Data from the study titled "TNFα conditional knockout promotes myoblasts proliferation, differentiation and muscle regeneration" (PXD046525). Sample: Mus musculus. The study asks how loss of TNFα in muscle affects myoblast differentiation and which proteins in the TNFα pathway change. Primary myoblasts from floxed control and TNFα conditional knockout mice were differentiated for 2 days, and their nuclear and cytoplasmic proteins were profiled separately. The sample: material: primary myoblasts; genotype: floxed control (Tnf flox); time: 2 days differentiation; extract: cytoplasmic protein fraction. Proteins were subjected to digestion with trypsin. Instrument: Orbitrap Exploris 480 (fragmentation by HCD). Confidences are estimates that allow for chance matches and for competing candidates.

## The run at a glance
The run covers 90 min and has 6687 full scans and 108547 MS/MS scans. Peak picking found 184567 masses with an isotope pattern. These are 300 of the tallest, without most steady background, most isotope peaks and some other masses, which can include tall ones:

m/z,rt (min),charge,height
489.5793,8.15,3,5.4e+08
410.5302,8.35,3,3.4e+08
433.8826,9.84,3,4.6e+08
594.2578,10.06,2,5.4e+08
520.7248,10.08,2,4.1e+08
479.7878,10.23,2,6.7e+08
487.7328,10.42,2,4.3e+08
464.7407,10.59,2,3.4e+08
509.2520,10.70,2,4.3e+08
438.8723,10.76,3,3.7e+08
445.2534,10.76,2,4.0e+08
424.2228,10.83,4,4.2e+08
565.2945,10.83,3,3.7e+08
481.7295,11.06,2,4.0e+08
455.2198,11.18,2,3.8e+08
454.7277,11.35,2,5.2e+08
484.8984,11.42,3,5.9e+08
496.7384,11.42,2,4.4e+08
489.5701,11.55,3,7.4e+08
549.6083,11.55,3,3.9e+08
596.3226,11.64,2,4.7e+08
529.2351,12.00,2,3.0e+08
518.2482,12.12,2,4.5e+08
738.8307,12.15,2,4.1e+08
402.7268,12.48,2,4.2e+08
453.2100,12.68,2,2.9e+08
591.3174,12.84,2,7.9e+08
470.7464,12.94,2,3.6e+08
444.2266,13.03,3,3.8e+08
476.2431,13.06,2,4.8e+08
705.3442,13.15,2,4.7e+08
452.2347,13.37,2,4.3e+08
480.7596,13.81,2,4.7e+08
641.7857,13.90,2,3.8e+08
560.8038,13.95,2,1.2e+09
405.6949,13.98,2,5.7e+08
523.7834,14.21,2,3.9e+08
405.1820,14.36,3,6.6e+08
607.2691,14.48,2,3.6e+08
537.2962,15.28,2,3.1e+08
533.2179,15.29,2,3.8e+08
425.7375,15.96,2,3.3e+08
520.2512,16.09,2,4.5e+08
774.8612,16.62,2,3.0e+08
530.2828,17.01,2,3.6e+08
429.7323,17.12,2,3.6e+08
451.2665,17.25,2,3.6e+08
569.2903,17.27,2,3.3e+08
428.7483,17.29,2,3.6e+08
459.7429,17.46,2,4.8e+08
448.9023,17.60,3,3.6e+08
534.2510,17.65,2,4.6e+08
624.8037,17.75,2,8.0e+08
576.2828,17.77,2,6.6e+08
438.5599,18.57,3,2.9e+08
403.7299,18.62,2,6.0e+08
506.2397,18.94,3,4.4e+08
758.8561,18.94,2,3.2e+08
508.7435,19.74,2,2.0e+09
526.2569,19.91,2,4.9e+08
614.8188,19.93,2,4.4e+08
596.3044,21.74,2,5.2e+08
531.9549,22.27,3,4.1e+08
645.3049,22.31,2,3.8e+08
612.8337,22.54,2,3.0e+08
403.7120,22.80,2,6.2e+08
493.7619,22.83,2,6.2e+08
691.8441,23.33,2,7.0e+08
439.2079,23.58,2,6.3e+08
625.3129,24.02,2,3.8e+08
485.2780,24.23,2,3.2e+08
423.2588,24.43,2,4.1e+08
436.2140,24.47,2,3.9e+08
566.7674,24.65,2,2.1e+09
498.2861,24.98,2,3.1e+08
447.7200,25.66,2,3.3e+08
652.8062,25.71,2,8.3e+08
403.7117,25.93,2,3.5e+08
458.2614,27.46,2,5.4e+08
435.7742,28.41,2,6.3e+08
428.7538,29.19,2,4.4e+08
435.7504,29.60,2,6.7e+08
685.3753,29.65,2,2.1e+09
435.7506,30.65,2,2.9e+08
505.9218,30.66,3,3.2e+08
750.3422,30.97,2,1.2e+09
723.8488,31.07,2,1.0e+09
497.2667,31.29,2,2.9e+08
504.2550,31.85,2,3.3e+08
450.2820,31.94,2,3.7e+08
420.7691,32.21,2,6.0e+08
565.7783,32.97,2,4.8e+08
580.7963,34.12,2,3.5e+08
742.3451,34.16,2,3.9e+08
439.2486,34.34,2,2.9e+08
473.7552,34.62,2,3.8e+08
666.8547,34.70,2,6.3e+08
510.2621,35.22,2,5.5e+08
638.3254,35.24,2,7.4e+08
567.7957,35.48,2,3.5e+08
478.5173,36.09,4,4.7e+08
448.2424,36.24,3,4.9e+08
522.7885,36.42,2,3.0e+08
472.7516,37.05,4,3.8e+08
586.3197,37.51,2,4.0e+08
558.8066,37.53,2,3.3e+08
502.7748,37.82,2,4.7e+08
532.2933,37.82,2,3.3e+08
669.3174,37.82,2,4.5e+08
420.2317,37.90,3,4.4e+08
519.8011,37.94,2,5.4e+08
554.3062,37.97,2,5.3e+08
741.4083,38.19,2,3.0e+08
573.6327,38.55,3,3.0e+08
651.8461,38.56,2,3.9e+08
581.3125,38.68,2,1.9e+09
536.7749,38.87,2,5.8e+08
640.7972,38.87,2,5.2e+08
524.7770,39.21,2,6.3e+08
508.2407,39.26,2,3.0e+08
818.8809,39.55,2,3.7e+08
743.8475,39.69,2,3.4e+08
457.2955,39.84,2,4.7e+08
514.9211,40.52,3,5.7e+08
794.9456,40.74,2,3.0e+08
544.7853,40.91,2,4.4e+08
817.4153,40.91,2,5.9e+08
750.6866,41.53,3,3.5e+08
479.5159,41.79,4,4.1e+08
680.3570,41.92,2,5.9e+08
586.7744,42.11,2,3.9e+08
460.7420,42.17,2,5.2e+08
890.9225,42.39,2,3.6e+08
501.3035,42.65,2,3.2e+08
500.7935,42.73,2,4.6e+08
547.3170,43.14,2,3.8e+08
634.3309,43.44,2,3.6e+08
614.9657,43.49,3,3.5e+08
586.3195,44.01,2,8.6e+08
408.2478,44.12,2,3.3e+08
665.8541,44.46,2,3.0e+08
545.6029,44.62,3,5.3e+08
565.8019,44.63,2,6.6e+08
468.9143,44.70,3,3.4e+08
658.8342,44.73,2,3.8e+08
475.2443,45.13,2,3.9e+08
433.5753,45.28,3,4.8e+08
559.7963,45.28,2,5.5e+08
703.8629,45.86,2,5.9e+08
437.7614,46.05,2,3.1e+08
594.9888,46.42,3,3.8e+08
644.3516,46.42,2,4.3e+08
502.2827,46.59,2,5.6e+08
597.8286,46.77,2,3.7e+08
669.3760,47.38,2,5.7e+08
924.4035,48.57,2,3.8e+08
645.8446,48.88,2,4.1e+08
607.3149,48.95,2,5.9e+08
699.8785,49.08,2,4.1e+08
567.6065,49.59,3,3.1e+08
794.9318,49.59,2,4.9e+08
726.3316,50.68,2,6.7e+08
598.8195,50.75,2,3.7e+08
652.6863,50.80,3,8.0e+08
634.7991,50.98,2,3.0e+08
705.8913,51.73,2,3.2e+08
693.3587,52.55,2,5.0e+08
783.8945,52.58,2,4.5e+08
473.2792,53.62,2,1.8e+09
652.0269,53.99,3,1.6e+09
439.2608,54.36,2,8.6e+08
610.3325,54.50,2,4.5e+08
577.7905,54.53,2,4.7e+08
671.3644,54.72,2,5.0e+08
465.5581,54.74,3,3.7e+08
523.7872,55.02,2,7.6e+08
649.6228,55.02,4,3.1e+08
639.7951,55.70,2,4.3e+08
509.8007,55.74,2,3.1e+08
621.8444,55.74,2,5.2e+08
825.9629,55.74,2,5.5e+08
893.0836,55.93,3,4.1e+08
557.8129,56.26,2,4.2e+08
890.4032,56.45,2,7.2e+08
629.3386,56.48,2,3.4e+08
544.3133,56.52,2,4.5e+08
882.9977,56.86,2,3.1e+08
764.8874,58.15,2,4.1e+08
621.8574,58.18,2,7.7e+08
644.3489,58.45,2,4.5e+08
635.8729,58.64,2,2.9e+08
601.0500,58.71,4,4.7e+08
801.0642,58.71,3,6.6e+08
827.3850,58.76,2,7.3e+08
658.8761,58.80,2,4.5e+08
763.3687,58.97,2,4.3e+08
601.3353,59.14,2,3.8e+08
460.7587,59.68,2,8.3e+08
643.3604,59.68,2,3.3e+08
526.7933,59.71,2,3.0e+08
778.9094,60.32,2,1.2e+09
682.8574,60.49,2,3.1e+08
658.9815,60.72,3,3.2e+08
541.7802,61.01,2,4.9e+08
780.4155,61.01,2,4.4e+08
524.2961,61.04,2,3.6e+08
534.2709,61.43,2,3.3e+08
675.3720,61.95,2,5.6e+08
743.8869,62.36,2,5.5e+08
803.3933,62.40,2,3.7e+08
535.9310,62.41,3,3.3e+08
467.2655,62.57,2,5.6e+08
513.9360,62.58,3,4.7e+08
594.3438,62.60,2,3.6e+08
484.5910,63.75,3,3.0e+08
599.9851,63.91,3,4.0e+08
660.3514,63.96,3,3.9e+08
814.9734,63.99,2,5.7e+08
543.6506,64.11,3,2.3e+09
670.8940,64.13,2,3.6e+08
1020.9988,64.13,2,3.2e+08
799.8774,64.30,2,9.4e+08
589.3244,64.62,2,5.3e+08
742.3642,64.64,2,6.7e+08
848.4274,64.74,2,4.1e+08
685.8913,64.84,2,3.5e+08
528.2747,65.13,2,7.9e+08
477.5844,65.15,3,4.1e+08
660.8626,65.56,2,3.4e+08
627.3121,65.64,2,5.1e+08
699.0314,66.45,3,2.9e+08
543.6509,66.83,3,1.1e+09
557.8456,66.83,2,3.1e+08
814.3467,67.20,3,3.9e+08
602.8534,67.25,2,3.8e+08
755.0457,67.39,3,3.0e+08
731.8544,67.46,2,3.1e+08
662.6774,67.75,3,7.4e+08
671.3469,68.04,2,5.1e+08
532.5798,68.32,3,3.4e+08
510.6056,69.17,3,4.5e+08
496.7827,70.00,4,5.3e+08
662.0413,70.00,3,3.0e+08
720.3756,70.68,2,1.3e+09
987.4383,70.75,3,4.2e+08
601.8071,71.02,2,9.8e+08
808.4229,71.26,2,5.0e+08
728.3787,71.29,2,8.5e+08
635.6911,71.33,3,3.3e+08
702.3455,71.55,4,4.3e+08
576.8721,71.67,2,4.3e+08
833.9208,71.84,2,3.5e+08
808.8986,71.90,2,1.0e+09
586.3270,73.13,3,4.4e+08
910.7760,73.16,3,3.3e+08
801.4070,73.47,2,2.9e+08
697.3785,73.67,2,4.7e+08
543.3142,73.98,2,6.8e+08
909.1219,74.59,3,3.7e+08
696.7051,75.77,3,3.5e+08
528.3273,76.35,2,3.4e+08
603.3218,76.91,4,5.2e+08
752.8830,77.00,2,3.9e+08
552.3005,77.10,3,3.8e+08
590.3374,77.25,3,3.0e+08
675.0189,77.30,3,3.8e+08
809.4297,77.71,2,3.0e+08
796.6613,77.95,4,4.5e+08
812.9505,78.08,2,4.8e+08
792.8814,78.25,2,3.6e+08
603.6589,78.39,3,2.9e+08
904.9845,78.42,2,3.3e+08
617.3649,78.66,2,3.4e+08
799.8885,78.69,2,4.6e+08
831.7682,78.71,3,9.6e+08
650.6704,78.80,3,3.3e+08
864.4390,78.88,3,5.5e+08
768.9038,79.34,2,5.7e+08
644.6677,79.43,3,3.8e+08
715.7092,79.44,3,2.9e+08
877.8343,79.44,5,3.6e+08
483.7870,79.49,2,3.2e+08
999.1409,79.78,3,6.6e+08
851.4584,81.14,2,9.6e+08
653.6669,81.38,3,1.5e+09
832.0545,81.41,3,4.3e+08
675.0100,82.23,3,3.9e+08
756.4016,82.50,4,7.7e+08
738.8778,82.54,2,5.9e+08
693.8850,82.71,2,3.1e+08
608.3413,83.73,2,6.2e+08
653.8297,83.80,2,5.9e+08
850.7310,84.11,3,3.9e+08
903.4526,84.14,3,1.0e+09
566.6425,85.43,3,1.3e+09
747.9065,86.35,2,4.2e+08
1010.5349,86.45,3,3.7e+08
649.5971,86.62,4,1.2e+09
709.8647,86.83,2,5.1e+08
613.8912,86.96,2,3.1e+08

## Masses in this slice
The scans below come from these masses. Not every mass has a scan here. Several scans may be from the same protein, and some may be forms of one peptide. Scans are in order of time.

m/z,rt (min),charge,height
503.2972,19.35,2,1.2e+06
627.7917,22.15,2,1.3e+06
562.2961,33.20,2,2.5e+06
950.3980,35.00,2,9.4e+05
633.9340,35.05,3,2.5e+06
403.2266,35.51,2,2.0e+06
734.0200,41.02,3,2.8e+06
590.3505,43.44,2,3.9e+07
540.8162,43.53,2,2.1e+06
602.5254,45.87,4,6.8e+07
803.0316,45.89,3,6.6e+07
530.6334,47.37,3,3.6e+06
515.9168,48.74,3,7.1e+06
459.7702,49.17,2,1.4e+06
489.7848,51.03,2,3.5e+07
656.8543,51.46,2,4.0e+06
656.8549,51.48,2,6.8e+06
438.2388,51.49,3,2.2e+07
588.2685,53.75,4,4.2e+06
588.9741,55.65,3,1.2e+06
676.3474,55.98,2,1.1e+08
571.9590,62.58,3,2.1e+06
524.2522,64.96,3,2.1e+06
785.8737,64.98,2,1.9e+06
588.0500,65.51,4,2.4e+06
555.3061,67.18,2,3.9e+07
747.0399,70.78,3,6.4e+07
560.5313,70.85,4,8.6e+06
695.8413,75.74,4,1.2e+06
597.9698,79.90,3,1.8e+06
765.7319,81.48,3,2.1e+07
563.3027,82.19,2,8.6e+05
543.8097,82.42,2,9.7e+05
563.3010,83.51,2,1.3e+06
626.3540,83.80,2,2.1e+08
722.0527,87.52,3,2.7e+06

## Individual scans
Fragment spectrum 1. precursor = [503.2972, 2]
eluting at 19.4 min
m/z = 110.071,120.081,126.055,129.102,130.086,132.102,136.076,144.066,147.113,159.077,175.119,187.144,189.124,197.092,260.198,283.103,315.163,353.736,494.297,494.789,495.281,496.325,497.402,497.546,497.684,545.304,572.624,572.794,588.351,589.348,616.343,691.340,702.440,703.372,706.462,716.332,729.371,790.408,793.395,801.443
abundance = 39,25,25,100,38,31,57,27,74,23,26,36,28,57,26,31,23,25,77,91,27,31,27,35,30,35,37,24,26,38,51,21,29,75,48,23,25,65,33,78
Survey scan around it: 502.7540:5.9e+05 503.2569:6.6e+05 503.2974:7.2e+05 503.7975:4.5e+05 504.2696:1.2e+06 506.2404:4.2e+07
Peak assignments: 129.102 -> y1-H2O, 494.789 -> p-NH3++, 147.113 -> y1, 706.462 -> y6, 110.071 -> immonium H, 130.086 -> y1-NH3, 283.103 -> b3-NH3, 496.325 -> y4, 260.198 -> y2, 729.371 -> b7-NH3, 353.736 -> y6++, 315.163 -> b6-H2O++
Peptide call: QGNPIHVLK, probability 99%
Source protein: Angio-associated migratory cell protein (Aamp, J3QN89)

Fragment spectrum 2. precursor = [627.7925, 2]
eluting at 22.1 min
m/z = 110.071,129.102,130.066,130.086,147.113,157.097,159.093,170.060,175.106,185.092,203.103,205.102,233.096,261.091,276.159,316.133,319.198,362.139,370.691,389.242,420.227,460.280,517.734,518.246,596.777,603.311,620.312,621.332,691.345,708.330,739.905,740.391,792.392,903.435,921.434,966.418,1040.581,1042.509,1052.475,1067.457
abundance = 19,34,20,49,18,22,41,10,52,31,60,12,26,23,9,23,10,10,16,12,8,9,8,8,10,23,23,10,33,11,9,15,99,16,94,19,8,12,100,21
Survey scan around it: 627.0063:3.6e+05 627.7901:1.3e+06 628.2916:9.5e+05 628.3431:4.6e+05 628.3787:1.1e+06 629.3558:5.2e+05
Peak assignments: 1052.475 -> y9, 792.392 -> y7, 921.434 -> y8, 203.103 -> b2, 175.106 -> a2, 130.086 -> y1-NH3, 129.102 -> y1-H2O, 691.345 -> y6, 185.092 -> b2-H2O, 233.096 -> internal-TM, 261.091 -> internal-ME, 316.133 -> b3-H2O, 620.312 -> y5, 147.113 -> y1, 389.242 -> y3, 205.102 -> internal-TM-CO, 362.139 -> internal-TME, 276.159 -> y2, 460.280 -> y4, 517.734 -> y9-H2O++
Peptide call: TTMETAC[+57.0215]ALEK, probability 99%
Source protein: F-box only protein 22 (Fbxo22, Q78JE5)

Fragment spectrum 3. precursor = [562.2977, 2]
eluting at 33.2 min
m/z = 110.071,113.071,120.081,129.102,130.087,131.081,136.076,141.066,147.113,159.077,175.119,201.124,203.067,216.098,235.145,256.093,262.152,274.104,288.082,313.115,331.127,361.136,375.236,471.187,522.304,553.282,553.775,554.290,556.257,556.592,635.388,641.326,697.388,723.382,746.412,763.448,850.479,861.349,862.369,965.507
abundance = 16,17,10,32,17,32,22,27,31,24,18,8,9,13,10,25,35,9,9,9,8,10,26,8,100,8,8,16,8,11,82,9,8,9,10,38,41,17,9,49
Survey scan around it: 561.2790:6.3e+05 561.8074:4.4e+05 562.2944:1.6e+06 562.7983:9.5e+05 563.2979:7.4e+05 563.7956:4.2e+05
Peak assignments: 522.304 -> y4, 635.388 -> y5, 965.507 -> y8, 850.479 -> y7, 763.448 -> y6, 262.152 -> y2, 131.081 -> a2, 141.066 -> b2-H2O, 375.236 -> y3, 256.093 -> b3-H2O, 159.077 -> b2, 175.119 -> y1, 216.098 -> internal-SQ, 120.081 -> immonium F, 361.136 -> b4, 313.115 -> internal-DSQ-H2O, 203.067 -> internal-DS, 274.104 -> b3, 331.127 -> internal-DSQ, 471.187 -> b5-H2O, 201.124 -> internal-IS, 553.775 -> p-NH3++, 553.282 -> p-H2O++
Peptide call: GTDSQIFISR, probability 90%
Source protein: Rab GDP dissociation inhibitor beta (Gdi2, Q61598)

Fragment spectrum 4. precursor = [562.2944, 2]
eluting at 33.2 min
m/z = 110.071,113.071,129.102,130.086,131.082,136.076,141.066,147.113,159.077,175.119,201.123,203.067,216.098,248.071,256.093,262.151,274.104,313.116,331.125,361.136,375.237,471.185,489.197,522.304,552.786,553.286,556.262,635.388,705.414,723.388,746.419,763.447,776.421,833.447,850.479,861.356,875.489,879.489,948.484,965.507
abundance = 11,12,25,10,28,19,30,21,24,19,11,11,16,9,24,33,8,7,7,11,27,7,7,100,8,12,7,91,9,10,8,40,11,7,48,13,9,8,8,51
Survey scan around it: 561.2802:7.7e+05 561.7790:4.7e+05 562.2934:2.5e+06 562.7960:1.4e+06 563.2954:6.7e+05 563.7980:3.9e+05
Same precursor as scan 3 and at about the same time. Recurring here: that scan's y1, y2, y3, y4, y5, y6, y7 and y8.
Peak assignments: 522.304 -> y4, 635.388 -> y5, 965.507 -> y8, 850.479 -> y7, 763.447 -> y6, 262.151 -> y2, 141.066 -> b2-H2O, 131.082 -> a2, 375.237 -> y3, 159.077 -> b2, 256.093 -> b3-H2O, 175.119 -> y1, 216.098 -> internal-SQ, 553.286 -> p-H2O++, 203.067 -> internal-DS, 201.123 -> internal-IS, 361.136 -> b4, 746.419 -> y6-NH3, 948.484 -> y8-NH3, 274.104 -> b3, 471.185 -> b5-H2O, 833.447 -> y7-NH3, 331.125 -> internal-DSQ, 313.116 -> internal-DSQ-H2O, 489.197 -> b5
Peptide call: GTDSQIFISR, probability 99%
Source protein: Rab GDP dissociation inhibitor beta (Gdi2, Q61598)

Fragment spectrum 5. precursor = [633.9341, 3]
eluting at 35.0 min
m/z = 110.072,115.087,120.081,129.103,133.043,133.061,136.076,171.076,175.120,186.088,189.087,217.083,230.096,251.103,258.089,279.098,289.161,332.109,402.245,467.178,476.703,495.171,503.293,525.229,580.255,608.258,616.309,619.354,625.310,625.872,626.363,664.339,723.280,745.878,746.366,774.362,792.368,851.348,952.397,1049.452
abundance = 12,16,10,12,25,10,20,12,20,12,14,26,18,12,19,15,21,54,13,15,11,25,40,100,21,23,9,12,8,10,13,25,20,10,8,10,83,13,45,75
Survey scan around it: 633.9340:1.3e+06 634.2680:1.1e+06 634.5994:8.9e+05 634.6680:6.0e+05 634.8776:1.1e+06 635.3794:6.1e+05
Peak assignments: 525.229 -> y8++, 792.368 -> y6, 1049.452 -> y8, 332.109 -> b3, 952.397 -> y7, 503.293 -> y4, 217.083 -> b2, 495.171 -> b4, 133.043 -> immonium C(cam), 608.258 -> b5, 289.161 -> y2, 580.255 -> y9-H2O++, 175.120 -> y1, 136.076 -> immonium Y, 723.280 -> b6, 258.089 -> internal-PC[+57.0215], 230.096 -> internal-PC[+57.0215]-CO, 279.098 -> internal-DY, 467.178 -> a4, 189.087 -> a2, 851.348 -> b7, 402.245 -> y3, 251.103 -> internal-DY-CO, 476.703 -> y7++, 774.362 -> y6-H2O
Peptide call: TDDYLDQPC[+57.0215]C[+57.0215]ETINR, probability 99%
Source protein: Rab GDP dissociation inhibitor beta (Gdi2, Q61598)

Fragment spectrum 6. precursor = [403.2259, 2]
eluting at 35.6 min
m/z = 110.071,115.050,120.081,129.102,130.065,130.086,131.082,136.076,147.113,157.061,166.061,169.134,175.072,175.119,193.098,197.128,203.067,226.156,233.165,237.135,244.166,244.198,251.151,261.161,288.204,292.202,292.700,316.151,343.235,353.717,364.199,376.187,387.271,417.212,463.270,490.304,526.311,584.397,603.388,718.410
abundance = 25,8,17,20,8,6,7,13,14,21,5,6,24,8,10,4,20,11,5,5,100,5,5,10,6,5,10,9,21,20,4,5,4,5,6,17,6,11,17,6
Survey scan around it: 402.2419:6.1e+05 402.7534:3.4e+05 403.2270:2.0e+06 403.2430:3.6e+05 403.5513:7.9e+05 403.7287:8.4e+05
Peak assignments: 244.166 -> y2, 175.072 -> a2, 343.235 -> y3, 203.067 -> b2, 129.102 -> y1-H2O, 120.081 -> immonium F, 603.388 -> y5, 490.304 -> y4, 147.113 -> y1, 226.156 -> y2-H2O, 261.161 -> internal-LF, 316.151 -> b3, 718.410 -> y6, 130.086 -> y1-NH3, 169.134 -> internal-VP-CO, 376.187 -> internal-DLF, 233.165 -> internal-LF-CO, 197.128 -> internal-VP
Peptide call: SDLFVPK, probability 99%
Source protein: Rab GDP dissociation inhibitor beta (Gdi2, Q61598)

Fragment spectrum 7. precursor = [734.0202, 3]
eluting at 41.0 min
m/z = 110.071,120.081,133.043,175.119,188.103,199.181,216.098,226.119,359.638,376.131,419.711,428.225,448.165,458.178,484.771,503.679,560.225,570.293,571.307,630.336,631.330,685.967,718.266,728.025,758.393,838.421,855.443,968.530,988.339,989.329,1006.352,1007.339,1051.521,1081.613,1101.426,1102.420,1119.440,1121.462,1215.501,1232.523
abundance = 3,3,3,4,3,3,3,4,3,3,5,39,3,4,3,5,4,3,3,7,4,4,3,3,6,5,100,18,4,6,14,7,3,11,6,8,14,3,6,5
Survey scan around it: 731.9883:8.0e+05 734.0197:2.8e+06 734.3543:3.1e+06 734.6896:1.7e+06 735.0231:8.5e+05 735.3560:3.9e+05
Peak assignments: 855.443 -> y7, 428.225 -> y7++, 968.530 -> y8, 1006.352 -> b9, 1119.440 -> b10, 1081.613 -> y9, 1102.420 -> b10-NH3, 630.336 -> y5, 1101.426 -> b10-H2O, 758.393 -> y6, 989.329 -> b9-NH3, 1215.501 -> b11-NH3, 1232.523 -> b11, 838.421 -> y7-NH3, 419.711 -> y7-NH3++, 175.119 -> y1, 226.119 -> internal-PQ, 988.339 -> b9-H2O, 484.771 -> y8++, 188.103 -> a2, 216.098 -> b2, 376.131 -> internal-SC[+57.0215]Q, 718.266 -> b7, 133.043 -> immonium C(cam)
Peptide call: NTN[+0.9840]DANSC[+57.0215]QIIIPQNQVNR, probability 55% or NTNDAN[+0.9840]SC[+57.0215]QIIIPQNQVNR, probability 40%
Source protein: Rab GDP dissociation inhibitor beta (Gdi2, Q61598) (or a close relative)

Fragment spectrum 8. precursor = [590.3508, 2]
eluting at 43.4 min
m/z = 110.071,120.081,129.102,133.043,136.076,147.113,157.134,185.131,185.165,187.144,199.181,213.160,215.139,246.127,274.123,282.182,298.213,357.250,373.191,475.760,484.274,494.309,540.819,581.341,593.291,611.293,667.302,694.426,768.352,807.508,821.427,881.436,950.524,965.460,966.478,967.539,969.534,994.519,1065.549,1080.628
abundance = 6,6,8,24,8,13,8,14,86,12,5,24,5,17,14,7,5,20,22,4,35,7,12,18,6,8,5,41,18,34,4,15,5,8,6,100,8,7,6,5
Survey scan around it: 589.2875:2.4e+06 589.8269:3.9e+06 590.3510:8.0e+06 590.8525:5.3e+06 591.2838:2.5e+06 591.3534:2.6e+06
Peak assignments: 967.539 -> y8, 185.165 -> a2, 694.426 -> y6, 484.274 -> y8++, 807.508 -> y7, 133.043 -> immonium C(cam), 213.160 -> b2, 373.191 -> b3, 357.250 -> y3, 581.341 -> y5, 246.127 -> internal-IC[+57.0215]-CO, 274.123 -> internal-IC[+57.0215], 147.113 -> y1, 540.819 -> y9++, 129.102 -> y1-H2O, 494.309 -> y4, 110.071 -> immonium H, 1080.628 -> y9, 475.760 -> y8-NH3++
Peptide call: VIC[+57.0215]ILSHPIK, probability 99%
Source protein: Rab GDP dissociation inhibitor beta (Gdi2, Q61598)

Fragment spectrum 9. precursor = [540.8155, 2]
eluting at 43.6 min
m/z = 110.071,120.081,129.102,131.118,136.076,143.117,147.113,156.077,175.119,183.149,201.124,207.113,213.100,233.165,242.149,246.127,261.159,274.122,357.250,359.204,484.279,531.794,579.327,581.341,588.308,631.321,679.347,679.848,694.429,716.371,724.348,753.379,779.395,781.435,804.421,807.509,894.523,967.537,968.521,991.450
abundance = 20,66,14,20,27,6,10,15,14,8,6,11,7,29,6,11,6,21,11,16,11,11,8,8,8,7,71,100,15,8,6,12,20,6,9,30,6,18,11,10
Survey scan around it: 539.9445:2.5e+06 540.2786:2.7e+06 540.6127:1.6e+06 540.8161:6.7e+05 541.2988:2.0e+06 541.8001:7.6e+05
Relative to scan 8, the neutral mass is about 99.07 Da lighter. The peaks in common include that scan's y1, y3, y5, y6, y7 and y8. Moved by the same mass: that scan's b3 to 274.122 (b2 here).
Peak assignments: 807.509 -> y7, 274.122 -> b2, 110.071 -> immonium H, 967.537 -> y8, 694.429 -> y6, 129.102 -> y1-H2O, 357.250 -> y3, 246.127 -> a2, 147.113 -> y1, 581.341 -> y5
Peptide call: IC[+57.0215]ILSHPIK, probability 99%
Source protein: Rab GDP dissociation inhibitor beta (Gdi2, Q61598) (or a close relative)

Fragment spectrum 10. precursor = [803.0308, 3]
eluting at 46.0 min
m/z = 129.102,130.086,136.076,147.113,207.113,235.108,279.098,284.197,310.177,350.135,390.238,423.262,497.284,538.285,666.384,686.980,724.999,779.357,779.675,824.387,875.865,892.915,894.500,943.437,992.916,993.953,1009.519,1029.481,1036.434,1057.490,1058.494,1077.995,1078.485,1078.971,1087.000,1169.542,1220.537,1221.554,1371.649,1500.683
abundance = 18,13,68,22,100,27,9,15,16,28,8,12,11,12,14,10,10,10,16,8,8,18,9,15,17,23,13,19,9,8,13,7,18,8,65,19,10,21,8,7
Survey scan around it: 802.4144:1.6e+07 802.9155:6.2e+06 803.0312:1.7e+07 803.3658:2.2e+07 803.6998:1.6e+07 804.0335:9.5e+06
Peak assignments: 207.113 -> a2, 136.076 -> immonium Y, 1087.000 -> y18++, 350.135 -> b3, 235.108 -> b2, 993.953 -> y16++, 147.113 -> y1, 1029.481 -> y17++, 1169.542 -> y9, 892.915 -> y14++, 129.102 -> y1-H2O, 1078.485 -> y18-NH3++, 992.916 -> b17++, 310.177 -> y2, 943.437 -> y15++, 666.384 -> y5, 130.086 -> y1-NH3, 1009.519 -> y8, 423.262 -> y3, 538.285 -> y4, 779.357 -> y19+++, 724.999 -> y18+++, 1220.537 -> b11-H2O, 894.500 -> y7, 1036.434 -> b9, 279.098 -> internal-YD, 1371.649 -> y11, 390.238 -> y6++, 824.387 -> y13++, 1077.995 -> y18-H2O++, 1500.683 -> y12
Peptide call: AYDATTHFETTC[+57.0215]DDIKDIYK, probability 99%
Source protein: Rab GDP dissociation inhibitor beta (Gdi2, Q61598)

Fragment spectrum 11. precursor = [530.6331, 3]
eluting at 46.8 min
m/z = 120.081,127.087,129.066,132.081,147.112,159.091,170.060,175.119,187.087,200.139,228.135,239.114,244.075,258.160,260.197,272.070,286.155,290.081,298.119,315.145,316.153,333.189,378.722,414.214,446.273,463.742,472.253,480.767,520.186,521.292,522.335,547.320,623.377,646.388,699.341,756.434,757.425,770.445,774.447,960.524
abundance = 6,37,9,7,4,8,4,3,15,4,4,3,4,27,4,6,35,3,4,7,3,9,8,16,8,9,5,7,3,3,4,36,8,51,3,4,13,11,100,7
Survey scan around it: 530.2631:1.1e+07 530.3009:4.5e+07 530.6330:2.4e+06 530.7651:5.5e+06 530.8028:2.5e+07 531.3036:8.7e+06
Peak assignments: no assignments
Peptide call: unknown

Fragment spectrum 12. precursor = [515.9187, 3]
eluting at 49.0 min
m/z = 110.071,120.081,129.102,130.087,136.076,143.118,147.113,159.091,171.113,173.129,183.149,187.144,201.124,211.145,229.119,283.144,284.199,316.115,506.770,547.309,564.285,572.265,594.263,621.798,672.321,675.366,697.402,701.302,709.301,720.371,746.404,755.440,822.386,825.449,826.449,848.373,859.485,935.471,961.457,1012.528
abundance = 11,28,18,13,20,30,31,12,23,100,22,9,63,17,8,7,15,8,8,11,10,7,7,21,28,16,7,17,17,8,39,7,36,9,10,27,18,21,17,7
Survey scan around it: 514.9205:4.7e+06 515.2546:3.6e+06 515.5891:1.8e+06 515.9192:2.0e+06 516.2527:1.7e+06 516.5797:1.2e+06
Peak assignments: 147.113 -> y1, 143.118 -> a2, 120.081 -> immonium F, 848.373 -> y7, 171.113 -> b2, 621.798 -> y11-H2O++, 129.102 -> y1-H2O, 701.302 -> y6, 961.457 -> y8, 130.087 -> y1-NH3, 110.071 -> immonium H, 572.265 -> y5
Peptide call: LGDGELLFEC[+57.0215]AGHK, probability 90%
Source protein: Angio-associated migratory cell protein (Aamp, J3QN89)

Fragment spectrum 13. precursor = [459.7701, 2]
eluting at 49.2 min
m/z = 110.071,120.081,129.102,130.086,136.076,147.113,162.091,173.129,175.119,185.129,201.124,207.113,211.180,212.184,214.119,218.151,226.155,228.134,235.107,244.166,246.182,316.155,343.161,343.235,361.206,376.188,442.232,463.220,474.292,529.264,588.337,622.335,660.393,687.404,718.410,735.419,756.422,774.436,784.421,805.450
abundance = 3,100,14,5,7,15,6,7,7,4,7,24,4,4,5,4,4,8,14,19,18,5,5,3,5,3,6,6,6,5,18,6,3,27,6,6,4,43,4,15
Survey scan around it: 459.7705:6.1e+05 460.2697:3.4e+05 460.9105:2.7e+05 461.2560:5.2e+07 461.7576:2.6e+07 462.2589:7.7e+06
Relative to scan 6, this peptide measures about 113.09 Da heavier. The peaks in common include scan 6's y1, y2, y3 and y6. Shifted by that mass: that scan's b2 to 316.155 (b3 here).
Peak assignments: 120.081 -> immonium F, 244.166 -> y2, 805.450 -> y7, 147.113 -> y1, 129.102 -> y1-H2O, 201.124 -> b2, 173.129 -> a2, 718.410 -> y6, 463.220 -> internal-SDLF, 130.086 -> y1-NH3, 316.155 -> b3, 226.155 -> y2-H2O, 376.188 -> internal-DLF, 343.235 -> y3
Peptide call: ISDLFVPK, probability 99%
Source protein: Rab GDP dissociation inhibitor beta (Gdi2, Q61598)

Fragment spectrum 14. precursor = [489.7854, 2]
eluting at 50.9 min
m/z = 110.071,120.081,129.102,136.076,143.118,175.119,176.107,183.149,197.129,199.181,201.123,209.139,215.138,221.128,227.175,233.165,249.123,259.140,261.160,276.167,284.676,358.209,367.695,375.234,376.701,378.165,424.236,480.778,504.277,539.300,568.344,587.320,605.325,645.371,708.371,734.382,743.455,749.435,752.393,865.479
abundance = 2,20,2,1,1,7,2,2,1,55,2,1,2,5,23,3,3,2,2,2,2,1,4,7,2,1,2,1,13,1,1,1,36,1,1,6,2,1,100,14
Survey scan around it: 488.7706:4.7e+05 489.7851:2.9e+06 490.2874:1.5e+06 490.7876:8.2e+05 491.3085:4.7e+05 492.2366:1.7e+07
Peak assignments: 752.393 -> y6, 199.181 -> a2, 605.325 -> y5, 227.175 -> b2, 120.081 -> immonium F, 865.479 -> y7, 504.277 -> y4, 375.234 -> y3, 175.119 -> y1, 734.382 -> y6-H2O, 221.128 -> internal-FT-CO, 367.695 -> y6-H2O++, 233.165 -> internal-LF-CO, 249.123 -> internal-FT, 424.236 -> y7-H2O++, 276.167 -> y2, 201.123 -> internal-VT, 376.701 -> y6++, 261.160 -> internal-LF, 259.140 -> y2-NH3, 587.320 -> y5-H2O, 378.165 -> internal-FTE, 358.209 -> y3-NH3, 480.778 -> p-H2O++
Peptide call: LLFTEVTR, probability 99%
Source protein: Rab GDP dissociation inhibitor beta (Gdi2, Q61598)

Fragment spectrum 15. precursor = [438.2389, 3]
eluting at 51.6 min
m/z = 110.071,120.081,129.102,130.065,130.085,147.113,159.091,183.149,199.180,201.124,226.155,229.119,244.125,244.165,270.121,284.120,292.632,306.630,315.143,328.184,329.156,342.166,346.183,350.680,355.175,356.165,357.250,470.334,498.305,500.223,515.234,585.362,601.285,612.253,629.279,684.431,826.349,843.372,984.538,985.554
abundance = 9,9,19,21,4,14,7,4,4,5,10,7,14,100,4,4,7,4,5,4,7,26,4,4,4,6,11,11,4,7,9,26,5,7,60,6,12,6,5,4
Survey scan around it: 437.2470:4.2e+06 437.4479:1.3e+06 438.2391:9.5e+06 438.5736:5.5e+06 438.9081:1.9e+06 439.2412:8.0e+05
Peak assignments: 244.165 -> y2, 629.279 -> b5, 585.362 -> y5, 129.102 -> y1-H2O, 147.113 -> y1, 826.349 -> b7-NH3, 357.250 -> y3, 470.334 -> y4, 226.155 -> y2-H2O, 515.234 -> b4, 329.156 -> b3, 612.253 -> b5-NH3, 229.119 -> internal-DL, 159.091 -> immonium W, 843.372 -> b7, 356.165 -> b6-NH3++, 684.431 -> y6, 601.285 -> a5, 201.124 -> internal-DL-CO, 315.143 -> b5++, 306.630 -> b5-NH3++, 130.085 -> y1-NH3, 328.184 -> internal-VDL
Peptide call: GRDWNVDLIPK, probability 99%
Source protein: Rab GDP dissociation inhibitor beta (Gdi2, Q61598) (or a close relative)

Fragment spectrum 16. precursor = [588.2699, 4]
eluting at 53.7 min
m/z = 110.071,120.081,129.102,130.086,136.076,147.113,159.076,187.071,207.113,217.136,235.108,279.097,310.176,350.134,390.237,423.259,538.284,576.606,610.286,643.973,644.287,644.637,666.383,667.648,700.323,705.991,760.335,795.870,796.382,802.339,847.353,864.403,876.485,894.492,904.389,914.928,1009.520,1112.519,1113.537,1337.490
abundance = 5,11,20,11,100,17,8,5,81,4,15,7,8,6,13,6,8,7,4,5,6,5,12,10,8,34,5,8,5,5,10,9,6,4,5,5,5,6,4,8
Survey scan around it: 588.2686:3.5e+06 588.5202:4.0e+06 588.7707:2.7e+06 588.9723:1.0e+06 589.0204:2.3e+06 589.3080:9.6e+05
Compared with scan 10, the neutral mass is about 57.02 Da lighter. The peaks in common include scan 10's y1, y2, y3, y4, y5, y6++, y7 and y8. Moved by the same mass, divided by the ion's charge: that scan's y9 to 1112.519, y13++ to 795.870, y14++ to 864.403, y15++ to 914.928, y18+++ to 705.991.
Peak assignments: 136.076 -> immonium Y, 207.113 -> a2, 705.991 -> y18+++, 129.102 -> y1-H2O, 147.113 -> y1, 235.108 -> b2, 390.237 -> y6++, 666.383 -> y5, 120.081 -> immonium F, 130.086 -> y1-NH3, 667.648 -> y17+++, 864.403 -> y14++, 538.284 -> y4, 795.870 -> y13++, 310.176 -> y2, 159.076 -> internal-DA-CO, 576.606 -> y14+++, 279.097 -> internal-YD, 350.134 -> b3, 876.485 -> y7-H2O, 423.259 -> y3, 1112.519 -> y9, 1009.520 -> y8, 110.071 -> immonium H, 187.071 -> internal-DA, 643.973 -> y16+++, 760.335 -> b7, 914.928 -> y15++, 610.286 -> y15+++, 894.492 -> y7
Peptide call: AYDATTHFETTCDDIKDIYK, probability 99%
Source protein: Rab GDP dissociation inhibitor beta (Gdi2, Q61598)

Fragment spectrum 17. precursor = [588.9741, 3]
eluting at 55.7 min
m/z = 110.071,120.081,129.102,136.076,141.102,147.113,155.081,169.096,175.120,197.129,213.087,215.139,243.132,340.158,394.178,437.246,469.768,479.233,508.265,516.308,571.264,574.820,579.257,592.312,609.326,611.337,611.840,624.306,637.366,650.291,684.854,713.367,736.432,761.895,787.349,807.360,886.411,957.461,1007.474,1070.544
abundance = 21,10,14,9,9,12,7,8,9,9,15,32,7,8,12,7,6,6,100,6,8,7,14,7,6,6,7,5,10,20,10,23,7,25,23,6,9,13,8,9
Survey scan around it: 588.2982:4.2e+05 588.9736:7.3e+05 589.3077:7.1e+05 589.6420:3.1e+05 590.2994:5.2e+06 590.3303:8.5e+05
Peak assignments: 508.265 -> y15+++, 215.139 -> a2, 761.895 -> y15++, 713.367 -> y14++, 787.349 -> y7, 110.071 -> immonium H, 650.291 -> y6, 579.257 -> y5, 957.461 -> y9, 394.178 -> y7++, 684.854 -> y13++, 175.120 -> y1, 886.411 -> y8, 1070.544 -> y10, 340.158 -> internal-PGGQ, 155.081 -> internal-PG, 592.312 -> y11++, 243.132 -> b2, 479.233 -> y9++
Peptide call: ELPGGQLLAVHAGSMER, probability 99%
Source protein: CDK2-associated and cullin domain-containing protein 1 (Cacul1, Q8R0X2)

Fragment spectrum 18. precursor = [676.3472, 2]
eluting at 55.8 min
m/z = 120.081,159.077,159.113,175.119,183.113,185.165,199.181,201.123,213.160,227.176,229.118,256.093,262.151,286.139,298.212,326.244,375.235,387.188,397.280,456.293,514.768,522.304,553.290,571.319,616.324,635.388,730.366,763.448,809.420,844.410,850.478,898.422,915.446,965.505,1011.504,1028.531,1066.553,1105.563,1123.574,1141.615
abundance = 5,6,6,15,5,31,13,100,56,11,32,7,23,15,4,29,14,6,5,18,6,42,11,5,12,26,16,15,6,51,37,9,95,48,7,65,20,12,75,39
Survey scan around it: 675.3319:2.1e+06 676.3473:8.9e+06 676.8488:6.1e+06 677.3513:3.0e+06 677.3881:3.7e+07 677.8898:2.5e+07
Compared with scan 3, this peptide measures about 228.10 Da heavier. Shared peaks include scan 3's y1, y2, y3, y4, y5, y6, y7 and y8.
Peak assignments: 201.123 -> a2, 1123.574 -> y10, 965.505 -> y8, 522.304 -> y4, 850.478 -> y7, 229.118 -> b2, 635.388 -> y5, 262.151 -> y2, 1066.553 -> y9, 763.448 -> y6, 286.139 -> b3, 175.119 -> y1, 375.235 -> y3, 1105.563 -> y10-H2O, 553.290 -> y10-H2O++, 387.188 -> b4, 159.077 -> internal-GT, 120.081 -> immonium F
Peptide call: DLGTDSQIFISR, probability 99%
Source protein: Rab GDP dissociation inhibitor beta (Gdi2, Q61598)

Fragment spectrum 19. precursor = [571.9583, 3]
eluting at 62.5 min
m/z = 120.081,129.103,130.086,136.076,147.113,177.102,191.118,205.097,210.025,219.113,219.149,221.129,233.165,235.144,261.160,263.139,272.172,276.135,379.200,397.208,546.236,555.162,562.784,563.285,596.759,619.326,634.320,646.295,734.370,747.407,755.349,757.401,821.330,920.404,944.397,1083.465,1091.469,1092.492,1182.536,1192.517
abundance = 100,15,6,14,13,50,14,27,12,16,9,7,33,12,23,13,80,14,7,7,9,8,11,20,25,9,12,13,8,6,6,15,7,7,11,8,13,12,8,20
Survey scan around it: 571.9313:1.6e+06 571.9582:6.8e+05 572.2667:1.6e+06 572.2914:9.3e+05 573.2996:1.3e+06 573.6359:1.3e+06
Peak assignments: no assignments
Peptide call: no peptide assigned

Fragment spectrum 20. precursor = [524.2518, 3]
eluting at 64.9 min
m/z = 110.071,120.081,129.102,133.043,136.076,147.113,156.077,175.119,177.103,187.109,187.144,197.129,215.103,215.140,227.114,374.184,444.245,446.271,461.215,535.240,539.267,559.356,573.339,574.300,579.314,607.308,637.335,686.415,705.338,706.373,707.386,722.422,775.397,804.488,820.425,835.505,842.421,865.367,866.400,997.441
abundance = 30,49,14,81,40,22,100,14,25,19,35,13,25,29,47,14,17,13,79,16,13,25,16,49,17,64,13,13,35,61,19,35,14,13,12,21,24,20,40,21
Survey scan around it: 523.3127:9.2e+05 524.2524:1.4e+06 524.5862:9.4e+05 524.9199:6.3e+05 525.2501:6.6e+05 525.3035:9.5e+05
Peak assignments: 156.077 -> y1, 133.043 -> immonium C(cam), 461.215 -> y4, 607.308 -> b5, 706.373 -> b6, 574.300 -> y5, 120.081 -> immonium F, 227.114 -> y2, 136.076 -> immonium Y, 866.400 -> b7, 705.338 -> y6, 110.071 -> immonium H, 997.441 -> b8, 865.367 -> y7, 444.245 -> b4, 579.314 -> a5, 374.184 -> y3
Peptide call: KSDIYVC[+57.0215]MISFAH, probability 99%
Source protein: Rab GDP dissociation inhibitor beta (Gdi2, Q61598)

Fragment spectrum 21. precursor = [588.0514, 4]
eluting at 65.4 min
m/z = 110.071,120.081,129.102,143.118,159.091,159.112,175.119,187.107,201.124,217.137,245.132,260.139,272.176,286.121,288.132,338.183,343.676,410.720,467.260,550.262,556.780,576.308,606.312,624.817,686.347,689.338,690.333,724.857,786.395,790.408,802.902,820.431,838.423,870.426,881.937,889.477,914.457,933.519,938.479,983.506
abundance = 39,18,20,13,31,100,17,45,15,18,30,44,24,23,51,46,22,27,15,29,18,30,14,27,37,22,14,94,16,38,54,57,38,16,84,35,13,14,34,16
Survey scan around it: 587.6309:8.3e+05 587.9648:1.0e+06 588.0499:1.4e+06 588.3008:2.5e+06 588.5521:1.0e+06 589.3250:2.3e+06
Peak assignments: 159.112 -> a2, 724.857 -> y13++, 881.937 -> y17++, 802.902 -> y15++, 187.107 -> b2, 110.071 -> immonium H, 838.423 -> y16++, 938.479 -> y18++, 159.091 -> immonium W, 624.817 -> y11++, 689.338 -> y12++, 175.119 -> y1, 983.506 -> y8, 870.426 -> y7, 201.124 -> internal-VT
Peptide call: SVTWISAGVAEAGHLEGHC[+57.0215]LVR, probability 99%
Source protein: F-box only protein 22 (Fbxo22, Q78JE5)

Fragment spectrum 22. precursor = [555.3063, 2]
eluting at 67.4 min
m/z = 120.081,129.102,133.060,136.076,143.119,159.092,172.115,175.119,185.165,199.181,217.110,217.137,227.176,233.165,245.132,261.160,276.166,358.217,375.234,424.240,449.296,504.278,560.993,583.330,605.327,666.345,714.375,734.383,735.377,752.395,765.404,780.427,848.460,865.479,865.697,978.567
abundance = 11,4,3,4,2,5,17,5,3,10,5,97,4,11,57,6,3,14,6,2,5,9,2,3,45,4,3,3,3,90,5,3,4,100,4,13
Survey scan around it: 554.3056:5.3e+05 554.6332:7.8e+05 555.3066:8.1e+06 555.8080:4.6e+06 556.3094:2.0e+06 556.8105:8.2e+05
Compared with scan 14, this peptide measures about 131.04 Da heavier. The peaks in common include that scan's y1, y2, y3, y4, y5, y6 and y7. Shifted by that mass: scan 14's b2 to 358.217 (b3 here).
Peak assignments: 865.479 -> y7, 217.137 -> a2, 752.395 -> y6, 245.132 -> b2, 605.327 -> y5, 358.217 -> b3, 978.567 -> y8, 120.081 -> immonium F, 233.165 -> internal-LF-CO, 199.181 -> internal-LL-CO, 504.278 -> y4, 375.234 -> y3, 261.160 -> internal-LF, 175.119 -> y1, 227.176 -> internal-LL, 848.460 -> y7-NH3, 735.377 -> b6, 276.166 -> y2, 734.383 -> y6-H2O, 424.240 -> y7-H2O++
Peptide call: MLLFTEVTR, probability 99%
Source protein: Rab GDP dissociation inhibitor beta (Gdi2, Q61598)

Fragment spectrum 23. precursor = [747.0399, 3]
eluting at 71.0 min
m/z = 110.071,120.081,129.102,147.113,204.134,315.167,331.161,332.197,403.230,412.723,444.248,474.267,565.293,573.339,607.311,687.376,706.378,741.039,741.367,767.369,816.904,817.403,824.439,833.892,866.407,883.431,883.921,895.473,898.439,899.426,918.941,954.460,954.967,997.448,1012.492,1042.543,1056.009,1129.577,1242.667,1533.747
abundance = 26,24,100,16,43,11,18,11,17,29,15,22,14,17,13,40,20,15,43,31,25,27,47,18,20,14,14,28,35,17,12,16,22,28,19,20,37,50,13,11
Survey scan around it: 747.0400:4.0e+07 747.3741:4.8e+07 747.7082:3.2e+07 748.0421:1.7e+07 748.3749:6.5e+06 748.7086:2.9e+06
Relative to scan 20, the neutral mass is about 668.36 Da heavier. The peaks in common include that scan's b4, b5, b6, b7 and b8. Moved by the same mass: scan 20's y1 to 824.439 (y8 here), y2 to 895.473 (y9 here), y3 to 1042.543 (y10 here), y4 to 1129.577 (y11 here), y5 to 1242.667 (y12 here).
Peak assignments: 129.102 -> y1-H2O, 1129.577 -> y11, 824.439 -> y8, 741.367 -> p-NH3+++, 204.134 -> y2, 687.376 -> y7, 1056.009 -> y19++, 898.439 -> y16++, 767.369 -> y14++, 412.723 -> y8++, 997.448 -> b8, 895.473 -> y9, 817.403 -> y15++ M+1, 110.071 -> immonium H, 816.904 -> y15++, 120.081 -> immonium F, 474.267 -> y5, 954.967 -> y17++, 1042.543 -> y10, 706.378 -> b6, 866.407 -> b7, 1012.492 -> y18++, 833.892 -> b14++, 331.161 -> b3, 573.339 -> y6, 403.230 -> y4, 147.113 -> y1, 954.460 -> b17++, 444.248 -> b4, 741.039 -> p-H2O+++, 565.293 -> y11++, 883.431 -> b15++, 1242.667 -> y12, 607.311 -> b5, 918.941 -> b16++, 1533.747 -> y14, 332.197 -> y3, 315.167 -> y3-NH3
Peptide call: KSDIYVC[+57.0215]MISFAHNVAAQGK, probability 99%
Source protein: Rab GDP dissociation inhibitor beta (Gdi2, Q61598)

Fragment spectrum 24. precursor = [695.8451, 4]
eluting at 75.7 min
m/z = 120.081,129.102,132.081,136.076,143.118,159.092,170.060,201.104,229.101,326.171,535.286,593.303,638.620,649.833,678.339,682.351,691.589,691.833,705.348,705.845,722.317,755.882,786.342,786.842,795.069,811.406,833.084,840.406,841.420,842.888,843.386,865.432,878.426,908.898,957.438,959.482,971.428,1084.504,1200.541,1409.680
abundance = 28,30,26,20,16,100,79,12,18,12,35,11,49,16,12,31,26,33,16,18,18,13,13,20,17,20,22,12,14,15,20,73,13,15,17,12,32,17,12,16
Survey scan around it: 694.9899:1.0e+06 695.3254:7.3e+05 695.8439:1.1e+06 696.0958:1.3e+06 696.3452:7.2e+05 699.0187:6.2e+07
Peak assignments: 159.092 -> immonium W, 865.432 -> y22+++, 535.286 -> y5, 971.428 -> y8, 682.351 -> y6, 129.102 -> y1-H2O, 120.081 -> immonium F, 691.589 -> p-NH3++++, 833.084 -> y21+++, 811.406 -> y7, 705.845 -> y12++ M+1, 1084.504 -> y9, 1409.680 -> y12, 705.348 -> y12++, 840.406 -> b14-NH3++, 326.171 -> internal-PDL
Peptide call: WPDLQSHHELKPLDIC[+57.0215]EFPFGSK, probability 90%
Source protein: Mothers against decapentaplegic homolog 5 (Smad5, P97454)

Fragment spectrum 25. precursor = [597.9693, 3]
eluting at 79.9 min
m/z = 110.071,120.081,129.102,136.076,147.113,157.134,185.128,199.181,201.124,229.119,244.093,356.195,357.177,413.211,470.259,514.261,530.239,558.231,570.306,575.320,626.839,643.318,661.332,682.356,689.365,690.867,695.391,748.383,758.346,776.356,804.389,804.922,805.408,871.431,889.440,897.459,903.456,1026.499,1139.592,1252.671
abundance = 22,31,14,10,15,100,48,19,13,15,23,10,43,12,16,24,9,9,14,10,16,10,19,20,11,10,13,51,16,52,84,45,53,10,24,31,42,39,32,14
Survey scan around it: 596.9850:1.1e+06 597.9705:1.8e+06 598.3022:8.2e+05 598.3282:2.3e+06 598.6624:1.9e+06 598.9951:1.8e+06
Peak assignments: 804.389 -> b7, 776.356 -> y7, 903.456 -> b8, 120.081 -> immonium F, 889.440 -> y8, 514.261 -> y5, 110.071 -> immonium H, 661.332 -> y6, 758.346 -> y7-H2O, 201.124 -> y2-H2O, 413.211 -> y4, 689.365 -> b6, 356.195 -> y3, 643.318 -> y6-H2O, 871.431 -> y8-H2O
Peptide call: KFDLGQDVIDFTGHSL, probability 99%
Source protein: Rab GDP dissociation inhibitor beta (Gdi2, Q61598)

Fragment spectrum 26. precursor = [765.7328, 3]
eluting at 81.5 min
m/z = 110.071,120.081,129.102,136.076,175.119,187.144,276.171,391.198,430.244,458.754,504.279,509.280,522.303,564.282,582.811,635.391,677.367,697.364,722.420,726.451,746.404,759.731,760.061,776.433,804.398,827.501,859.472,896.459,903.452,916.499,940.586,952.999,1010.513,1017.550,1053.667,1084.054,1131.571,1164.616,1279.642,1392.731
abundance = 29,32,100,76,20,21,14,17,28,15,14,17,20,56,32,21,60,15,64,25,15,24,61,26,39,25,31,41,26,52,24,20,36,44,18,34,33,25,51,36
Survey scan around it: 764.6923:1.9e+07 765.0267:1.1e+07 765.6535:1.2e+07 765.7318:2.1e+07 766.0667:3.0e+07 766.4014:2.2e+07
Compared with scan 25, the neutral mass is about 503.29 Da heavier. The peaks in common include scan 25's b7 and b8. Moved by the same mass: scan 25's y3 to 859.472 (y7 here), y4 to 916.499 (y8 here), y5 to 1017.550 (y9 here), y6 to 1164.616 (y10 here), y7 to 1279.642 (y11 here).
Peak assignments: 136.076 -> immonium Y, 722.420 -> y6, 760.061 -> p-NH3+++, 916.499 -> y8, 1279.642 -> y11, 1017.550 -> y9, 896.459 -> y16++, 804.398 -> b7, 1010.513 -> y18++, 1392.731 -> y12, 1084.054 -> y19++, 1131.571 -> b10, 120.081 -> immonium F, 582.811 -> y10++, 859.472 -> y7, 110.071 -> immonium H, 430.244 -> y7++, 903.452 -> b8, 1164.616 -> y10, 759.731 -> p-H2O+++, 635.391 -> y5, 175.119 -> y1, 522.303 -> y4, 952.999 -> y17++, 391.198 -> b3, 509.280 -> y9++, 458.754 -> y8++, 746.404 -> y13++, 504.279 -> b4, 276.171 -> b2
Peptide call: KFDLGQDVIDFTGHSLALYR, probability 99%
Source protein: Rab GDP dissociation inhibitor beta (Gdi2, Q61598)
Likely co-fragmented peptide: YSVQLLTPANLLAK, 2+, precursor 765.95. Ions: 726.451 -> y7, 827.501 -> y8, 940.586 -> y9, 1053.667 -> y10

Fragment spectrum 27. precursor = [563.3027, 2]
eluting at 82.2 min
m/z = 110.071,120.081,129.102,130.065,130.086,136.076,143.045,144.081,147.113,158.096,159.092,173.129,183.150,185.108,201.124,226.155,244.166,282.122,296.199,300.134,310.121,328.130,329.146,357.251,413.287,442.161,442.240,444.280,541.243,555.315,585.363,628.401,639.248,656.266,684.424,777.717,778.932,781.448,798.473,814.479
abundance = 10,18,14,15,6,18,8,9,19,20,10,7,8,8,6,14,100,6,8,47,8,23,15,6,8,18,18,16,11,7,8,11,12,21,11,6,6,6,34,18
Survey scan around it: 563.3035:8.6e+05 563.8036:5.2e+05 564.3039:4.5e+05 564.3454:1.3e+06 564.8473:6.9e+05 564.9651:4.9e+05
Relative to scan 15, the neutral mass is about 187.10 Da lighter. The peaks in common include that scan's y1, y2, y3, y5 and y6. Shifted by that mass: that scan's b4 to 328.130 (b2 here), b7 to 656.266 (b5 here).
Peak assignments: 244.166 -> y2, 300.134 -> a2, 798.473 -> y7, 328.130 -> b2, 656.266 -> b5, 147.113 -> y1, 329.146 -> internal-NVD, 226.155 -> y2-H2O, 129.102 -> y1-H2O, 639.248 -> b5-NH3, 541.243 -> b4, 684.424 -> y6, 159.092 -> immonium W, 585.363 -> y5, 310.121 -> b2-H2O, 130.086 -> y1-NH3, 357.251 -> y3, 781.448 -> y7-NH3
Peptide call: [+26.0157]-DWNVDLIPK, probability 85% or something else, probability 15%
Source protein: Rab GDP dissociation inhibitor beta (Gdi2, Q61598) (or a close relative)

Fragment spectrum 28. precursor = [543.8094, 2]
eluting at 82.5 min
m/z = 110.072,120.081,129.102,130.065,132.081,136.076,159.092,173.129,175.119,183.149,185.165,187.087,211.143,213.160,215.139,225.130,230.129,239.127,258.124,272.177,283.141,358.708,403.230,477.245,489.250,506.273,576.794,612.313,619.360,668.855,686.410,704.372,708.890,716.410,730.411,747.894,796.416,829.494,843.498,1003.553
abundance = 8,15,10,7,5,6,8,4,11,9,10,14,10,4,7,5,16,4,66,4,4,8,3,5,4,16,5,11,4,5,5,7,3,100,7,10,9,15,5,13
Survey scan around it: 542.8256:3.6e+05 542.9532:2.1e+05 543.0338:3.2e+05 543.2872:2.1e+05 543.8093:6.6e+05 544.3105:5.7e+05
Peak assignments: 716.410 -> y6, 258.124 -> b2, 506.273 -> y4, 230.129 -> a2, 120.081 -> immonium F, 829.494 -> y7, 175.119 -> y1, 211.143 -> internal-LP, 183.149 -> internal-LP-CO, 358.708 -> y6++, 159.092 -> immonium W, 619.360 -> y5, 489.250 -> y4-NH3
Peptide call: AWLPLPSFR, probability 99%
Source protein: Lanosterol 14-alpha demethylase (Cyp51a1, Q8K0C4)

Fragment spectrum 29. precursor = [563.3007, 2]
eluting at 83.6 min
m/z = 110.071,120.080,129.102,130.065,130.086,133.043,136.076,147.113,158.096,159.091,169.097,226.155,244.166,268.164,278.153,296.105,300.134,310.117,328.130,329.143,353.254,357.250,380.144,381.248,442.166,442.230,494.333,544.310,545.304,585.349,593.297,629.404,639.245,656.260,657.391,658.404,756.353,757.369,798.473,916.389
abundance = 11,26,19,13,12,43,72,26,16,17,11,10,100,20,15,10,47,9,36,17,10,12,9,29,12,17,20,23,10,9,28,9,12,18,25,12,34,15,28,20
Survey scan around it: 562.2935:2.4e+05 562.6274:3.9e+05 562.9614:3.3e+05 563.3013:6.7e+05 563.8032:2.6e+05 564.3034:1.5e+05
Same precursor as scan 27. Recurring here: that scan's b2, b5, y1, y2, y3 and y7.
Peak assignments: 244.166 -> y2, 300.134 -> a2, 328.130 -> b2, 798.473 -> y7, 147.113 -> y1, 129.102 -> y1-H2O, 656.260 -> b5, 159.091 -> immonium W, 442.230 -> internal-NVDL, 329.143 -> internal-NVD, 357.250 -> y3, 639.245 -> b5-NH3, 130.086 -> y1-NH3, 442.166 -> b3, 226.155 -> y2-H2O, 310.117 -> b2-H2O
Peptide call: [+26.0157]-DWNVDLIPK, probability 85% or something else, probability 15%
Source protein: Rab GDP dissociation inhibitor beta (Gdi2, Q61598) (or a close relative)

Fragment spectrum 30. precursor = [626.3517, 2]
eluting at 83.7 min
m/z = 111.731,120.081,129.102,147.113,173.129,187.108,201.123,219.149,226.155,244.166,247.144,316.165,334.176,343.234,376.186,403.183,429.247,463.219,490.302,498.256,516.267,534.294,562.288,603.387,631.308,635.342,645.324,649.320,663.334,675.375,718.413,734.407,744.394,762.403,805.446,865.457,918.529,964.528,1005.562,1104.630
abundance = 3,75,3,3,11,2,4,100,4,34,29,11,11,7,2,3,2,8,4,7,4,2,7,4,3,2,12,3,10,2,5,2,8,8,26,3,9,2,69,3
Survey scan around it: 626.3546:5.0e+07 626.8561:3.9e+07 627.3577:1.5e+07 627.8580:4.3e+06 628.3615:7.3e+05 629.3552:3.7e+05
Compared with scan 13, this peptide measures about 333.16 Da heavier. Shared peaks include that scan's y1, y2, y3, y6 and y7. Shifted by that mass: that scan's b2 to 534.294 (b5 here), b3 to 649.320 (b6 here).
Peak assignments: 219.149 -> a2, 120.081 -> immonium F, 1005.562 -> y9, 244.166 -> y2, 247.144 -> b2, 805.446 -> y7, 316.165 -> b3-H2O, 334.176 -> b3, 173.129 -> internal-SI-CO, 918.529 -> y8, 762.403 -> b7, 463.219 -> internal-SDLF, 744.394 -> b7-H2O, 343.234 -> y3, 718.413 -> y6, 603.387 -> y5, 226.155 -> y2-H2O, 201.123 -> internal-SI, 490.302 -> y4, 147.113 -> y1, 1104.630 -> y10, 631.308 -> b6-H2O, 129.102 -> y1-H2O, 649.320 -> b6, 403.183 -> internal-SISD, 429.247 -> b4-H2O, 534.294 -> b5, 734.407 -> a7, 376.186 -> internal-DLF, 187.108 -> internal-VS
Peptide call: FVSISDLFVPK, probability 99%
Source protein: Rab GDP dissociation inhibitor beta (Gdi2, Q61598)

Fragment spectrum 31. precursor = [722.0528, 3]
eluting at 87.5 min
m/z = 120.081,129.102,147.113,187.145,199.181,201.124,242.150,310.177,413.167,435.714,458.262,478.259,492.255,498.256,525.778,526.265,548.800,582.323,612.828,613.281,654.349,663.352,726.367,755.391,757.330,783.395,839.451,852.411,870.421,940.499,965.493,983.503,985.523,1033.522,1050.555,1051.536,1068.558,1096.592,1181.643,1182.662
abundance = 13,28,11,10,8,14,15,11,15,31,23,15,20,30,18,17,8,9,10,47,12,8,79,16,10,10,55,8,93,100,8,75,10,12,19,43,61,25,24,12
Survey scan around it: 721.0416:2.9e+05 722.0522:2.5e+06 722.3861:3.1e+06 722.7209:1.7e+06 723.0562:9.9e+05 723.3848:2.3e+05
Peak assignments: 940.499 -> y8, 870.421 -> b8, 726.367 -> y6, 983.503 -> b9, 1068.558 -> y9, 839.451 -> y7, 613.281 -> y5, 1051.536 -> y9-NH3, 435.714 -> b8++, 498.256 -> y4, 129.102 -> y1-H2O, 1096.592 -> b10, 1181.643 -> y10, 458.262 -> b4, 492.255 -> b9++, 1050.555 -> y9-H2O, 525.778 -> y9-H2O++, 526.265 -> y9-NH3++, 755.391 -> b7, 413.167 -> internal-PAED, 242.150 -> internal-LQ, 201.124 -> b2, 654.349 -> b12-H2O++, 310.177 -> y2, 147.113 -> y1, 612.828 -> b11++, 582.323 -> y10-H2O++, 965.493 -> b9-H2O, 852.411 -> b8-H2O, 663.352 -> b12++, 548.800 -> b10++
Peptide call: LSKEPAEDILQTLLDSTYK, probability 99%
Source protein: Lanosterol 14-alpha demethylase (Cyp51a1, Q8K0C4)

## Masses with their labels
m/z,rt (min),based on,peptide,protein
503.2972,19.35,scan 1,QGNPIHVLK,Aamp
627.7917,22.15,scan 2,TTMETAC[+57.0215]ALEK,Fbxo22
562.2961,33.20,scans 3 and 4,GTDSQIFISR,Gdi2
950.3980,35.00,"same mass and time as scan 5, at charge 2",TDDYLDQPC[+57.0215]C[+57.0215]ETINR,Gdi2
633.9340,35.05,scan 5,TDDYLDQPC[+57.0215]C[+57.0215]ETINR,Gdi2
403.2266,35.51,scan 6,SDLFVPK,Gdi2
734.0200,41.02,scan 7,NTN[+0.9840]DANSC[+57.0215]QIIIPQNQVNR (site uncertain),Gdi2 (or a close relative)
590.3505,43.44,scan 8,VIC[+57.0215]ILSHPIK,Gdi2
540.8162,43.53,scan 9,IC[+57.0215]ILSHPIK,Gdi2 (or a close relative)
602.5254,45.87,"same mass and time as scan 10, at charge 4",AYDATTHFETTC[+57.0215]DDIKDIYK,Gdi2
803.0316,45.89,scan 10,AYDATTHFETTC[+57.0215]DDIKDIYK,Gdi2
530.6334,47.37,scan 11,unknown,-
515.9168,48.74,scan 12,LGDGELLFEC[+57.0215]AGHK,Aamp
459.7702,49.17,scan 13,ISDLFVPK,Gdi2
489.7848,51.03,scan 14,LLFTEVTR,Gdi2
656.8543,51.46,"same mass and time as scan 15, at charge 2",GRDWNVDLIPK,Gdi2 (or a close relative)
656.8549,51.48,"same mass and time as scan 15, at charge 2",GRDWNVDLIPK,Gdi2 (or a close relative)
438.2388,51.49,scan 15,GRDWNVDLIPK,Gdi2 (or a close relative)
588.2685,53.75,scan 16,AYDATTHFETTCDDIKDIYK,Gdi2
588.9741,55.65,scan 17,ELPGGQLLAVHAGSMER,Cacul1
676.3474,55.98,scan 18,DLGTDSQIFISR,Gdi2
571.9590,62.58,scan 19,unknown,-
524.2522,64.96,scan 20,KSDIYVC[+57.0215]MISFAH,Gdi2
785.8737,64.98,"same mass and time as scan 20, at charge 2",KSDIYVC[+57.0215]MISFAH,Gdi2
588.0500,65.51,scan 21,SVTWISAGVAEAGHLEGHC[+57.0215]LVR,Fbxo22
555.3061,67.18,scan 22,MLLFTEVTR,Gdi2
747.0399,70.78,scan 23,KSDIYVC[+57.0215]MISFAHNVAAQGK,Gdi2
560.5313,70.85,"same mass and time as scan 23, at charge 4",KSDIYVC[+57.0215]MISFAHNVAAQGK,Gdi2
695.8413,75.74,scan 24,WPDLQSHHELKPLDIC[+57.0215]EFPFGSK,Smad5
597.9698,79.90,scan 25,KFDLGQDVIDFTGHSL,Gdi2
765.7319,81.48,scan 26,KFDLGQDVIDFTGHSLALYR,Gdi2
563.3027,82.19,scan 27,[+26.0157]-DWNVDLIPK,Gdi2 (or a close relative)
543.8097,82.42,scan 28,AWLPLPSFR,Cyp51a1
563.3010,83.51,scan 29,[+26.0157]-DWNVDLIPK,Gdi2 (or a close relative)
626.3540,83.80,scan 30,FVSISDLFVPK,Gdi2
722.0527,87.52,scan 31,LSKEPAEDILQTLLDSTYK,Cyp51a1

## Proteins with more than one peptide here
- Scans 1 and 12: 2 peptides of Angio-associated migratory cell protein (Aamp, J3QN89). These scans cover residues 123-136 and 248-256 of its 436 residues.
- Scans 2 and 21: 2 peptides of F-box only protein 22 (Fbxo22, Q78JE5). These scans cover residues 64-85 and 126-136 of its 402 residues.
- Scans 3, 4, 5, 6, 7, 8, 9, 10, 13, 14, 15, 16, 18, 20, 22, 23, 25, 26, 27, 29 and 30: 18 peptides of Rab GDP dissociation inhibitor beta (Gdi2, Q61598). These scans cover residues 69-79, 90-98, 174-208, 300-348 and 380-422 of its 445 residues. 4 of the peptides could also come from a close relative.
- Scans 28 and 31: 2 peptides of Lanosterol 14-alpha demethylase (Cyp51a1, Q8K0C4). These scans cover residues 243-251 and 273-291 of its 503 residues.